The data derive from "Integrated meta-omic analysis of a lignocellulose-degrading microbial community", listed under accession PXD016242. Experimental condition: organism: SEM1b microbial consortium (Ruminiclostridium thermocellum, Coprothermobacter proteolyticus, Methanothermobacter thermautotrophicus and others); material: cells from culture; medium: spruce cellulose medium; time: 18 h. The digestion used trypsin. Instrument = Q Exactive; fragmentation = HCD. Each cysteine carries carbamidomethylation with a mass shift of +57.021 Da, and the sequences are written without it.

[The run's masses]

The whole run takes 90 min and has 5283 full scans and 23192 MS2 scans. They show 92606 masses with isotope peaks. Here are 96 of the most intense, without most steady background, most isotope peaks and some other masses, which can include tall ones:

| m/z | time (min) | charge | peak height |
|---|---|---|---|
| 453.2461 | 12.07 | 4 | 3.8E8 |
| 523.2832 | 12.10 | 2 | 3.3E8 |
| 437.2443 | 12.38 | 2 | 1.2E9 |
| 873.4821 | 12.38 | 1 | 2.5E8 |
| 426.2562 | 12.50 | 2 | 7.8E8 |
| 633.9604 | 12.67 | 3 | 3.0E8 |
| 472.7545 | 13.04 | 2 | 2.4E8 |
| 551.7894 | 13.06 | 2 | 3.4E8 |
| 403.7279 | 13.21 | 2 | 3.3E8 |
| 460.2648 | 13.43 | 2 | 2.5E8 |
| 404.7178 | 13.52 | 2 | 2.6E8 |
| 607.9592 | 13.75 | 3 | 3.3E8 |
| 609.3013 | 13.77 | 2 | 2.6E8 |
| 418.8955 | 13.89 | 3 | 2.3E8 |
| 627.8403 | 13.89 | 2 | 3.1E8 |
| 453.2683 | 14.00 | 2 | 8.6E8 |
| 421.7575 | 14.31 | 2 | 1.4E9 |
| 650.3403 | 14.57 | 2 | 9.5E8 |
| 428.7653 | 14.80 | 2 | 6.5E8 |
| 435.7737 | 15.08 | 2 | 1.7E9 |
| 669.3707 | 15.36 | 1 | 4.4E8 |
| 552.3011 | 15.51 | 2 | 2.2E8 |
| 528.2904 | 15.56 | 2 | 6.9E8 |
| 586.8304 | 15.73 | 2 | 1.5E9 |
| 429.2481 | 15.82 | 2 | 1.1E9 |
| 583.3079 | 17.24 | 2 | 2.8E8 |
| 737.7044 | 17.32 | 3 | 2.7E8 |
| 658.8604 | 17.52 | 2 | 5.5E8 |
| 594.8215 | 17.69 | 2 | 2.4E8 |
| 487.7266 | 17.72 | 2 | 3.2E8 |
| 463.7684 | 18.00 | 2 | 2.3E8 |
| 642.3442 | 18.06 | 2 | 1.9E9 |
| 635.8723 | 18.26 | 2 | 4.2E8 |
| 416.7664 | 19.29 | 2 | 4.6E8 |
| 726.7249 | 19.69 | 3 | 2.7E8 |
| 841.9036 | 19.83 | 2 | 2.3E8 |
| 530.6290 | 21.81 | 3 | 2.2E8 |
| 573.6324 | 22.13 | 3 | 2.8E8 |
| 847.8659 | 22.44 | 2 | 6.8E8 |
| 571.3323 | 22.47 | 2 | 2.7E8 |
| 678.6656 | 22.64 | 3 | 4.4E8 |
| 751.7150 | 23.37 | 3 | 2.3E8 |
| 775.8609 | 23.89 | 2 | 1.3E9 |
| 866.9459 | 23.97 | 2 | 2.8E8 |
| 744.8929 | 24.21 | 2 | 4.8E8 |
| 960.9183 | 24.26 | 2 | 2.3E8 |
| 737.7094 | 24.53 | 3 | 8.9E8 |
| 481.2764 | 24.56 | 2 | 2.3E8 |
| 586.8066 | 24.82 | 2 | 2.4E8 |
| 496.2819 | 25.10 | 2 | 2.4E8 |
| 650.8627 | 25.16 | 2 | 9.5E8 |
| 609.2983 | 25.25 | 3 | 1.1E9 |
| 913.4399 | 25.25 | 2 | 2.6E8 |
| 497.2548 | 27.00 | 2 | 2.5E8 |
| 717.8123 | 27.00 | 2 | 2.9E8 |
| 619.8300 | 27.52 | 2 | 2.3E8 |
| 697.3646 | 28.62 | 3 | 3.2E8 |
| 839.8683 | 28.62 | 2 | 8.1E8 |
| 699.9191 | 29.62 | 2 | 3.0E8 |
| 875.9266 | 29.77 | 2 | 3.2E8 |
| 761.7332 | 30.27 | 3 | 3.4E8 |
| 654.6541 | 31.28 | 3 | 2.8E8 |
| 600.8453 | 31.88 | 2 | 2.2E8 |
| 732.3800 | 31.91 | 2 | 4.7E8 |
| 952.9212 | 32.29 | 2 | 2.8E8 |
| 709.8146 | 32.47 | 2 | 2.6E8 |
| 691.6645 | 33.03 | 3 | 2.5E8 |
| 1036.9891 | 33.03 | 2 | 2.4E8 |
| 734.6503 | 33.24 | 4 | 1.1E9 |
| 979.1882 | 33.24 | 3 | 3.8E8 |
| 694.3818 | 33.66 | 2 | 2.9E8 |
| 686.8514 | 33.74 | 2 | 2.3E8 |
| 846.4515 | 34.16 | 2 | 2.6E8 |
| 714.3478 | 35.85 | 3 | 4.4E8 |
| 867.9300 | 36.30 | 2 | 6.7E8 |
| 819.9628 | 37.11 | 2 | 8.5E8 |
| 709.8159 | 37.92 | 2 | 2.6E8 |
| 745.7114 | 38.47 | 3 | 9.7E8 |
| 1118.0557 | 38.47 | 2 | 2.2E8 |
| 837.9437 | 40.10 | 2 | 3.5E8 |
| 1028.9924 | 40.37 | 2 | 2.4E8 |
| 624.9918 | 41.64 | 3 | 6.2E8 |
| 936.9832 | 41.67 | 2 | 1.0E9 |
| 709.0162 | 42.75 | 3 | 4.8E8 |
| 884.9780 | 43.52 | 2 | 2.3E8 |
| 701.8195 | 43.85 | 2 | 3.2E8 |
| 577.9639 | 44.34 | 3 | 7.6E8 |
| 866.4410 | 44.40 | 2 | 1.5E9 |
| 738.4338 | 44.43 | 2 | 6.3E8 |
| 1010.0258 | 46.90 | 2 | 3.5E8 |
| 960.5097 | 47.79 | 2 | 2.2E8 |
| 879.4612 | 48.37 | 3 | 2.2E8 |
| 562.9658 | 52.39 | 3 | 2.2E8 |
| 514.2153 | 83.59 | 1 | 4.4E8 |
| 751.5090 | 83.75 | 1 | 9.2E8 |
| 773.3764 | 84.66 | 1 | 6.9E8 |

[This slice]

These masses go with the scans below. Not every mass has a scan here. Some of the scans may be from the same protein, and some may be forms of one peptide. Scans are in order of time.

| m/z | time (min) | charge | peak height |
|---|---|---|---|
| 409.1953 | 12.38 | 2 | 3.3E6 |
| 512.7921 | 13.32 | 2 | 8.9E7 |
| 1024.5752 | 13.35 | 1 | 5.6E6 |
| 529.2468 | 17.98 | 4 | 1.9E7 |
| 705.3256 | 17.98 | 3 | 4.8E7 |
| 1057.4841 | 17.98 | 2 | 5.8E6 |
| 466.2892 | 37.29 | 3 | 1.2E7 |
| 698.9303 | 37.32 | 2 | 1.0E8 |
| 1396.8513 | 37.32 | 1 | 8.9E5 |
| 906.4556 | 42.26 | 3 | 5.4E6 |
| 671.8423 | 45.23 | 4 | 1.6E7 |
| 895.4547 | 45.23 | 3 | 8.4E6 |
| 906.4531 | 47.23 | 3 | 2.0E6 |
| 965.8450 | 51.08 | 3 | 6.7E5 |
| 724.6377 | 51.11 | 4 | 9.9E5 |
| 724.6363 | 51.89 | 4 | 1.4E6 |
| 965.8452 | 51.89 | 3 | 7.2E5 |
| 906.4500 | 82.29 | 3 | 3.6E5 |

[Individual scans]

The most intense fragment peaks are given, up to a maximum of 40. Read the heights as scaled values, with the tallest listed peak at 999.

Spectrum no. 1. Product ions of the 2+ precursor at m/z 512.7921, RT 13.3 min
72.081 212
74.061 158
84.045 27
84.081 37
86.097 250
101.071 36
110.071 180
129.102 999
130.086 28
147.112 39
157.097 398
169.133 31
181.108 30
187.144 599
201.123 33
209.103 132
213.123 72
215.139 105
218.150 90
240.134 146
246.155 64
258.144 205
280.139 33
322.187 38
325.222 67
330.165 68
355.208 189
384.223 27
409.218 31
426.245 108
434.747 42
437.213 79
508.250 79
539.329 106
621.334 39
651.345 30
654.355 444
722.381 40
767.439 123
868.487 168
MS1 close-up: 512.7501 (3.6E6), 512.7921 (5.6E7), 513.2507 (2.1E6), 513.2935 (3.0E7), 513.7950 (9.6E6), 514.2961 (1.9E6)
What it could be:
  GVTIDLAHAK (prob. 0.99)
Source protein: Elongation factor 1-alpha (tuf, O27132, Methanothermobacter thermautotrophicus)
Fragment annotation: V immonium = 72.081 | T immonium = 74.061 | K-NH3 immonium = 84.081 | L/I immonium = 86.097 | H immonium = 110.071 | a2+ = 129.102 | y1-NH3+ = 130.086 | y1+ = 147.112 | b2+ = 157.097 | AH-CO internal = 181.108 | TI-CO internal = 187.144 | y2-NH3+ = 201.123 | AH internal = 209.103 | TI internal = 215.139 | y2+ = 218.150 | b3-H2O+ = 240.134 | b3+ = 258.144 | AHA internal = 280.139 | LAH internal = 322.187 | TID internal = 330.165 | y3+ = 355.208 | y7++ = 384.223 | y4-NH3+ = 409.218 | y4+ = 426.245 | y8++ = 434.747 | DLAH internal = 437.213 | y5+ = 539.329 | y6+ = 654.355 | y7+ = 767.439 | y8+ = 868.487

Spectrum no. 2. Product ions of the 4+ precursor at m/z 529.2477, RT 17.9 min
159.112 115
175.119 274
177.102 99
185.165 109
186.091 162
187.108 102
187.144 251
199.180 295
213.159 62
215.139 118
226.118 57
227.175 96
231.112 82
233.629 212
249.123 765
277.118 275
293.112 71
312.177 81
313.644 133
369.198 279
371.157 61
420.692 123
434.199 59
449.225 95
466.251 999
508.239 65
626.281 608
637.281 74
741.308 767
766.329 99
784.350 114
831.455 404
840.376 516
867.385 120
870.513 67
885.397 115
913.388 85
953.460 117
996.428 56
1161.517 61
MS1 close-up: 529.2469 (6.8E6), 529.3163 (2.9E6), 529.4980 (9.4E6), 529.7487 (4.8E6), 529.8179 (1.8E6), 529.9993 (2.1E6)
What it could be:
  FETDKYEFTIVDCPGHR (prob. 0.99)
Source protein: Elongation factor 1-alpha (tuf, O27132, Methanothermobacter thermautotrophicus)
Fragment annotation: y1+ = 175.119 | IV-CO internal = 185.165 | TI-CO internal = 187.144 | IV internal = 213.159 | TI internal = 215.139 | y4++ = 233.629 | a2+ = 249.123 | b2+ = 277.118 | YE internal = 293.112 | y2+ = 312.177 | y5++ = 313.644 | y3+ = 369.198 | y6++ = 371.157 | y7++ = 420.692 | y4-NH3+ = 449.225 | y4+ = 466.251 | TDKY internal = 508.239 | y5+ = 626.281 | y6+ = 741.308 | b6+ = 784.350 | y7+ = 840.376 | a7+ = 885.397 | b7+ = 913.388 | y8+ = 953.460 | b9+ = 1161.517

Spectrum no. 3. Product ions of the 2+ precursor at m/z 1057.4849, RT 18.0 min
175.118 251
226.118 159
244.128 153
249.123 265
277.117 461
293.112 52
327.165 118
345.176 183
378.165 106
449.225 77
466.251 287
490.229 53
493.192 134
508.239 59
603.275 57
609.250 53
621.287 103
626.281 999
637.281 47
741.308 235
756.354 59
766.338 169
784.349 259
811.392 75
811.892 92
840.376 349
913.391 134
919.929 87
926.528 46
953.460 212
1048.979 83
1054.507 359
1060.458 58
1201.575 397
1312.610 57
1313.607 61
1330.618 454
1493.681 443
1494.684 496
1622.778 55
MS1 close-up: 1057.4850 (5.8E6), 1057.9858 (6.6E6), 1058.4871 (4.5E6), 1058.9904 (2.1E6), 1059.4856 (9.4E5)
Same neutral mass as scan 2, at another charge and at about the same time. Recurring here: that scan's b6+, b7+, y1+, y4+, y5+, y6+, y7+ and y8+.
What it could be:
  FETDKYEFTIVDCPGHR (prob. 0.99)
Source protein: Elongation factor 1-alpha (tuf, O27132, Methanothermobacter thermautotrophicus)
Fragment annotation: y1+ = 175.118 | DK internal = 244.128 | a2+ = 249.123 | b2+ = 277.117 | YE internal = 293.112 | TDK-H2O internal = 327.165 | TDK internal = 345.176 | b3+ = 378.165 | y4-NH3+ = 449.225 | y4+ = 466.251 | b4+ = 493.192 | TDKY internal = 508.239 | b5-H2O+ = 603.275 | y5-NH3+ = 609.250 | b5+ = 621.287 | y5+ = 626.281 | y6+ = 741.308 | a6+ = 756.354 | b6-H2O+ = 766.338 | b6+ = 784.349 | y13++ = 811.392 | y13++ iso1 = 811.892 | y7+ = 840.376 | b7+ = 913.391 | y8+ = 953.460 | precursor-NH3++ = 1048.979 | y9+ = 1054.507 | b8+ = 1060.458 | y10+ = 1201.575 | y11-H2O+ = 1312.610 | y11-H2O+ iso1 = 1313.607 | y11+ = 1330.618 | y12+ = 1493.681 | y12+ iso1 = 1494.684

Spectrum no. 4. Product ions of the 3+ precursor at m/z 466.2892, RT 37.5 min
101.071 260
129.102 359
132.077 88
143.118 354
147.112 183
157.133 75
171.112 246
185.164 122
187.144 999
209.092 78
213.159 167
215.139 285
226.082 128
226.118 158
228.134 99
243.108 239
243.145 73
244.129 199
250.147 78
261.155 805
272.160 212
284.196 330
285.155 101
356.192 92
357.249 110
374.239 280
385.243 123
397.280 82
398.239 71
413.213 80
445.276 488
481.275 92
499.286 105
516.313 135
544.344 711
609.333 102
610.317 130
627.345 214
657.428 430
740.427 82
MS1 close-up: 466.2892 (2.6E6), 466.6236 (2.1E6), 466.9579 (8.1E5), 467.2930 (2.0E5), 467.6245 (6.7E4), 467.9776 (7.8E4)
What it could be:
  TLGINQLIVAINK (prob. 0.99)
Source protein: Elongation factor 1-alpha (tuf, O27132, Methanothermobacter thermautotrophicus)
Fragment annotation: Q immonium = 101.071 | y1-H2O+ = 129.102 | LG-CO internal = 143.118 | y1+ = 147.112 | LG internal = 171.112 | IV-CO internal = 185.164 | a2+ = 187.144 | IV internal = 213.159 | b2+ = 215.139 | IN internal = 228.134 | NQ internal = 243.108 | y2-H2O+ = 243.145 | y2-NH3+ = 244.129 | y2+ = 261.155 | b3+ = 272.160 | LGI internal = 284.196 | GIN internal = 285.155 | INQ internal = 356.192 | a4+ = 357.249 | y3+ = 374.239 | b4+ = 385.243 | LIVA internal = 397.280 | LGIN internal = 398.239 | GINQ internal = 413.213 | y4+ = 445.276 | b5-H2O+ = 481.275 | b5+ = 499.286 | y5+ = 544.344 | b6-H2O+ = 609.333 | b6-NH3+ = 610.317 | b6+ = 627.345 | y6+ = 657.428 | b7+ = 740.427

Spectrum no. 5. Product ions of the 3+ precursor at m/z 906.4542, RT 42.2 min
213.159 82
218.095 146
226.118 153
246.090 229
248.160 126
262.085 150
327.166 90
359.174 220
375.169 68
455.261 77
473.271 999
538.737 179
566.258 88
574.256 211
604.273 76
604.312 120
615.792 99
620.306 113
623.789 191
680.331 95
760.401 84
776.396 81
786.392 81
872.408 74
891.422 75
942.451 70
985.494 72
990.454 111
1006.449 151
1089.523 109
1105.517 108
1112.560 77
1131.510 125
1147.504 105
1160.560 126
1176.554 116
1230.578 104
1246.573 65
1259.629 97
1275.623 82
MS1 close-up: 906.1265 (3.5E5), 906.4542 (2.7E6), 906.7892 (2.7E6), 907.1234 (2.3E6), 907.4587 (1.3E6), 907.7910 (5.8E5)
What it could be:
  NM[Oxidation]ITGASQADAAVLVVAVDDGVMPQTK (prob. 0.95)
Source protein: Elongation factor 1-alpha (tuf, O27132, Methanothermobacter thermautotrophicus)
Fragment annotation: VL internal = 213.159 | PQ internal = 226.118 | y2+ = 248.160 | b2+ = 262.085 | PQT internal = 327.166 | b3+ = 375.169 | y4-H2O+ = 455.261 | y4+ = 473.271 | b6+ = 604.273 | y5+ = 604.312 | y7+ = 760.401 | y9+ = 990.454 | y10+ = 1089.523 | y23-H2O++ = 1112.560 | b12+ = 1147.504 | y11+ = 1160.560 | b13+ = 1246.573 | y12+ = 1259.629

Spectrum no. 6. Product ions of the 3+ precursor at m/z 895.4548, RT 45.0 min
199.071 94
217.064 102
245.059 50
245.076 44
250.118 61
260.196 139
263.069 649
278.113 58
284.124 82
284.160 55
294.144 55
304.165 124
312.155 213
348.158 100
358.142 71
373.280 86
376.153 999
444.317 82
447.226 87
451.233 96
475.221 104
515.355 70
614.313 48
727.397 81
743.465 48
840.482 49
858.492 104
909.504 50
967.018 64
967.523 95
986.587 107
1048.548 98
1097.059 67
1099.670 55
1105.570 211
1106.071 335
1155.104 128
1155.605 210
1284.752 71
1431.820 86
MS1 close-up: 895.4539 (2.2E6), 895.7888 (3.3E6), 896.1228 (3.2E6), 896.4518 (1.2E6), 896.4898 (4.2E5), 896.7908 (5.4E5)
What it could be:
  M[Oxidation]DLVNYDEEKFNALKDEVAALIK (prob. 0.99)
Source protein: Elongation factor 1-alpha (tuf, O27132, Methanothermobacter thermautotrophicus)
Fragment annotation: b2-CH4SO+ = 199.071 | b2-H2O+ = 245.059 | DE internal = 245.076 | NY-CO internal = 250.118 | y2+ = 260.196 | b2+ = 263.069 | NY internal = 278.113 | b3-CH4SO+ = 312.155 | a3+ = 348.158 | b3-H2O+ = 358.142 | y3+ = 373.280 | b3+ = 376.153 | y4+ = 444.317 | a4+ = 447.226 | b4+ = 475.221 | y5+ = 515.355 | y7+ = 743.465 | y8-H2O+ = 840.482 | y8+ = 858.492 | y16++ = 909.504 | y17++ = 967.018 | y17++ iso1 = 967.523 | y9+ = 986.587 | y18++ = 1048.548 | y19-NH3++ = 1097.059 | y10+ = 1099.670 | y19++ = 1105.570 | y19++ iso1 = 1106.071 | y20++ = 1155.104 | y20++ iso1 = 1155.605 | y12+ = 1284.752 | y13+ = 1431.820

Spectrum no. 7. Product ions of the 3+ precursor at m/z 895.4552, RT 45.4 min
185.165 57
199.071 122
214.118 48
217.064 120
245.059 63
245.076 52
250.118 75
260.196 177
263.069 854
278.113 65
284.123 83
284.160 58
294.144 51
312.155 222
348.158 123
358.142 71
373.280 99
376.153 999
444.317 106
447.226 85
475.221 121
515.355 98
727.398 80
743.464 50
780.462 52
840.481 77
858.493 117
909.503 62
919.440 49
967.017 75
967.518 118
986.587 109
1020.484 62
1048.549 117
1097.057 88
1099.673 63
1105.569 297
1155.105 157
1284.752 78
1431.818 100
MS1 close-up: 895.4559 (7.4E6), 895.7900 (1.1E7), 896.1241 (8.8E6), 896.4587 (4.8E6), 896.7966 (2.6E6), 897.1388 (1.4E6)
Same precursor as scan 6 and at about the same time. Shared peaks include that scan's y10+, y12+, y13+, y16++, y17++, y18++, y19++ and y20++.
What it could be:
  M[Oxidation]DLVNYDEEKFNALKDEVAALIK (prob. 0.99)
Source protein: Elongation factor 1-alpha (tuf, O27132, Methanothermobacter thermautotrophicus)
Fragment annotation: b2-CH4SO+ = 199.071 | VN internal = 214.118 | b2-H2O+ = 245.059 | DE internal = 245.076 | NY-CO internal = 250.118 | y2+ = 260.196 | b2+ = 263.069 | NY internal = 278.113 | b3-CH4SO+ = 312.155 | a3+ = 348.158 | b3-H2O+ = 358.142 | y3+ = 373.280 | b3+ = 376.153 | y4+ = 444.317 | a4+ = 447.226 | b4+ = 475.221 | y5+ = 515.355 | y7+ = 743.464 | y14++ = 780.462 | y8-H2O+ = 840.481 | y8+ = 858.493 | y16++ = 909.503 | y17++ = 967.017 | y17++ iso1 = 967.518 | y9+ = 986.587 | y18++ = 1048.549 | y19-NH3++ = 1097.057 | y10+ = 1099.673 | y19++ = 1105.569 | y20++ = 1155.105 | y12+ = 1284.752 | y13+ = 1431.818

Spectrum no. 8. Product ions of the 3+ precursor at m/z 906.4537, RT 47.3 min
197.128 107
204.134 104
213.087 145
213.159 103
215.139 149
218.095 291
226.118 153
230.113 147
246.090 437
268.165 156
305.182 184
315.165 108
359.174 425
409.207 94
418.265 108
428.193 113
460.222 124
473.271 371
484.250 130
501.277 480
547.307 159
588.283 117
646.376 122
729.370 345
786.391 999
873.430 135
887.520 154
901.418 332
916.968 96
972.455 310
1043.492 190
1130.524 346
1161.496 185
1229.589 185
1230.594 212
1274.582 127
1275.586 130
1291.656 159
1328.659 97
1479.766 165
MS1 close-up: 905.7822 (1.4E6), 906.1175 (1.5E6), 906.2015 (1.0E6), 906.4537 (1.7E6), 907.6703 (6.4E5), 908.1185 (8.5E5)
What it could be:
  NMITGASQADAAVLVVAVDDGVM[Oxidation]PQTK (prob. 0.60)
  anything else (prob. 0.40)
Source protein: Elongation factor 1-alpha (tuf, O27132, Methanothermobacter thermautotrophicus), if the peptide is right
Fragment annotation: a2+ = 218.095 | TGA internal = 230.113 | b2+ = 246.090 | b3+ = 359.174 | b4+ = 460.222 | y4+ = 473.271 | b6+ = 588.283

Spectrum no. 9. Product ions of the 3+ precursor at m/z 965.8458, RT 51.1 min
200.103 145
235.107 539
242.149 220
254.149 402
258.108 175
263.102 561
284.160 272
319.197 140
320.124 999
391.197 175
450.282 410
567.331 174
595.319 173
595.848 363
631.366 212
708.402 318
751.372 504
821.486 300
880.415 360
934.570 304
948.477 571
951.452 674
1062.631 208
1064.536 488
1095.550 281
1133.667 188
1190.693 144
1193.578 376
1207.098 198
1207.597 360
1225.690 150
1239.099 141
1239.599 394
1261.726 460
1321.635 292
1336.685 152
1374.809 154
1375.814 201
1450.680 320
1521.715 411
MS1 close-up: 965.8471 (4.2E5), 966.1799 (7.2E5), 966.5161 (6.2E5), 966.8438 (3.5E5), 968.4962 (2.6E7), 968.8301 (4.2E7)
What it could be:
  STLVGHLLLQAGAIAEQQ[Deamidated]LAEGEDKFR (prob. 0.95)
  STLVGHLLLQAGAIAEQ[Deamidated]QLAEGEDKFR (prob. 0.05)
Localization is not certain.
Source protein: Elongation factor 1-alpha (tuf, O27132, Methanothermobacter thermautotrophicus)
Fragment annotation for the first candidate: QA internal = 200.103 | LQ internal = 242.149 | EQ internal = 258.108 | b3-H2O+ = 284.160 | DKF internal = 391.197 | y3+ = 450.282 | b11++ = 567.331 | b6+ = 595.319 | b12++ = 595.848 | b13++ = 631.366 | b7+ = 708.402 | y6+ = 751.372 | b8+ = 821.486 | y7+ = 880.415 | b9+ = 934.570 | y8+ = 951.452 | b10+ = 1062.631 | y9+ = 1064.536 | b11+ = 1133.667 | b12+ = 1190.693 | y10+ = 1193.578 | b13+ = 1261.726 | y11+ = 1321.635 | b14+ = 1374.809 | b14+ iso1 = 1375.814 | y12+ = 1450.680 | y13+ = 1521.715

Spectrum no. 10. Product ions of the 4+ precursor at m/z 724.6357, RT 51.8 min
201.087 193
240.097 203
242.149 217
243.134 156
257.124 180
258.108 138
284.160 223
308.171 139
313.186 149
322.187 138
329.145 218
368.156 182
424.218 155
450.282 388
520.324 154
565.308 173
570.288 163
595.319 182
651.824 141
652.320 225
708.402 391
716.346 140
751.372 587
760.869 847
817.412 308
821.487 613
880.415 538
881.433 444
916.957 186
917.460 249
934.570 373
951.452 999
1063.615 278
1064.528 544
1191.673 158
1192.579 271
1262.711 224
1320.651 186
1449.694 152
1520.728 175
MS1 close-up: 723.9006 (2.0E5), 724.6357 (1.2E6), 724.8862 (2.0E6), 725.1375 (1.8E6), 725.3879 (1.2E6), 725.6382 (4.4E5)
The same neutral mass as scan 9, in a different charge state. A modification may sit on another residue here, which would move the fragments between the two sites. The peaks in common include that scan's b7+, b8+, b9+, y3+, y6+, y7+, y8+ and y9+.
What it could be:
  STLVGHLLLQ[Deamidated]AGAIAEQQLAEGEDKFR (prob. 0.99)
Source protein: Elongation factor 1-alpha (tuf, O27132, Methanothermobacter thermautotrophicus)
Fragment annotation: Q[Deamidated]A internal = 201.087 | EQ-H2O internal = 240.097 | QL internal = 242.149 | LQ[Deamidated] internal = 243.134 | QQ internal = 257.124 | EQ internal = 258.108 | b3-H2O+ = 284.160 | GHL internal = 308.171 | QLA internal = 313.186 | y2+ = 322.187 | AEQ internal = 329.145 | y3+ = 450.282 | y4+ = 565.308 | b6+ = 595.319 | y11-H2O++ = 651.824 | y11-NH3++ = 652.320 | b7+ = 708.402 | y12-H2O++ = 716.346 | y6+ = 751.372 | y13++ = 760.869 | y14++ = 817.412 | b8+ = 821.487 | y7+ = 880.415 | y16++ = 881.433 | y17++ = 916.957 | y17++ iso1 = 917.460 | b9+ = 934.570 | y8+ = 951.452 | b10+ = 1063.615 | y9+ = 1064.528 | b12+ = 1191.673 | b13+ = 1262.711 | y11+ = 1320.651 | y12+ = 1449.694 | y13+ = 1520.728

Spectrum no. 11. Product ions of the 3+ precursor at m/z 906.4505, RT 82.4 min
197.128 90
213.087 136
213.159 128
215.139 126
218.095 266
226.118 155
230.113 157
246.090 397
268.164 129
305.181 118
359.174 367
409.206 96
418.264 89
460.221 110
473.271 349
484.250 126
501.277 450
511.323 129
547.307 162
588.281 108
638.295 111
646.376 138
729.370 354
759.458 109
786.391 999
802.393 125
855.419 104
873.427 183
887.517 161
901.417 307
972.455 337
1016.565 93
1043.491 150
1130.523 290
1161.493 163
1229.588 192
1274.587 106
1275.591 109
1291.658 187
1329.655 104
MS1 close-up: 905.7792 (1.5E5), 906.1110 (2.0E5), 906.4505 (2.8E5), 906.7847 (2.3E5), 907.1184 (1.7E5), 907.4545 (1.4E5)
What it could be:
  NMITGASQADAAVLVVAVDDGVM[Oxidation]PQTK (prob. 0.60)
  anything else (prob. 0.40)
Source protein: Elongation factor 1-alpha (tuf, O27132, Methanothermobacter thermautotrophicus), if the peptide is right
Fragment annotation: a2+ = 218.095 | TGA internal = 230.113 | b2+ = 246.090 | b3+ = 359.174 | b4+ = 460.221 | y4+ = 473.271 | b6+ = 588.281

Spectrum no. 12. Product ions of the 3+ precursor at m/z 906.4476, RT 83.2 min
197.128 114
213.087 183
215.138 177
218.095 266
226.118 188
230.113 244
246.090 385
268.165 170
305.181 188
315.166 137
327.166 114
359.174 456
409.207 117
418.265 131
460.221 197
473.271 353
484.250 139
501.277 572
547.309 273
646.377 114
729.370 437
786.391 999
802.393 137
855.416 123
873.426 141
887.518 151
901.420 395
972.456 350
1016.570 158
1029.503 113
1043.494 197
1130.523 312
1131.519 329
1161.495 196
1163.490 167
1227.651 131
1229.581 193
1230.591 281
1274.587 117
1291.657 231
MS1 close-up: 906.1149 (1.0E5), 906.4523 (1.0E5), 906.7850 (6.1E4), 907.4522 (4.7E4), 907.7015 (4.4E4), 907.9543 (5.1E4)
What it could be:
  NMITGASQADAAVLVVAVDDGVM[Oxidation]PQTK (prob. 0.60)
  anything else (prob. 0.40)
Source protein: Elongation factor 1-alpha (tuf, O27132, Methanothermobacter thermautotrophicus), if the peptide is right
Fragment annotation: a2+ = 218.095 | TGA internal = 230.113 | b2+ = 246.090 | PQT internal = 327.166 | b3+ = 359.174 | b4+ = 460.221 | y4+ = 473.271 | b12+ = 1131.519

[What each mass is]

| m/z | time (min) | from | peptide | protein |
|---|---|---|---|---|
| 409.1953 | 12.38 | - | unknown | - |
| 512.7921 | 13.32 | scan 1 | GVTIDLAHAK | tuf |
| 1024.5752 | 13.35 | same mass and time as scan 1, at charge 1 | GVTIDLAHAK | tuf |
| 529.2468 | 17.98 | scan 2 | FETDKYEFTIVDCPGHR | tuf |
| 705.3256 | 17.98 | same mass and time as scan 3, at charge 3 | FETDKYEFTIVDCPGHR | tuf |
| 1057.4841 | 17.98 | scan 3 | FETDKYEFTIVDCPGHR | tuf |
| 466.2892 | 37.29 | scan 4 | TLGINQLIVAINK | tuf |
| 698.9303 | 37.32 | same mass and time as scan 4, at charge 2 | TLGINQLIVAINK | tuf |
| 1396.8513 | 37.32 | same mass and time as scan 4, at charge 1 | TLGINQLIVAINK | tuf |
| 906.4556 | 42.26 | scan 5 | NM[Oxidation]ITGASQADAAVLVVAVDDGVMPQTK | tuf |
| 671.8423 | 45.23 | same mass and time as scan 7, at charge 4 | M[Oxidation]DLVNYDEEKFNALKDEVAALIK | tuf |
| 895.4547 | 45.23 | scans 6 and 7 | M[Oxidation]DLVNYDEEKFNALKDEVAALIK | tuf |
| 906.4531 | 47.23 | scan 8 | NMITGASQADAAVLVVAVDDGVM[Oxidation]PQTK (uncertain) | tuf, if the peptide is right |
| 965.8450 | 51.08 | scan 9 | STLVGHLLLQAGAIAEQQ[Deamidated]LAEGEDKFR (site uncertain) | tuf |
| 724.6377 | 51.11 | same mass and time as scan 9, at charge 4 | STLVGHLLLQAGAIAEQQ[Deamidated]LAEGEDKFR (site uncertain) | tuf |
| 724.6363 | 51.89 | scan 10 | STLVGHLLLQ[Deamidated]AGAIAEQQLAEGEDKFR | tuf |
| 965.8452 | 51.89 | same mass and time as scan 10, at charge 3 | STLVGHLLLQ[Deamidated]AGAIAEQQLAEGEDKFR | tuf |
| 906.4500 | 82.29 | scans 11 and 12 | NMITGASQADAAVLVVAVDDGVM[Oxidation]PQTK (uncertain) | tuf, if the peptide is right |

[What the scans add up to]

- Scans 1, 2, 3, 4, 5, 6, 7, 9 and 10: 6 peptides of Elongation factor 1-alpha (tuf, O27132, Methanothermobacter thermautotrophicus). These scans cover residues 21-47, 60-86, 91-117 and 125-160 of its 413 residues. Scans 8, 11 and 12 may belong here too.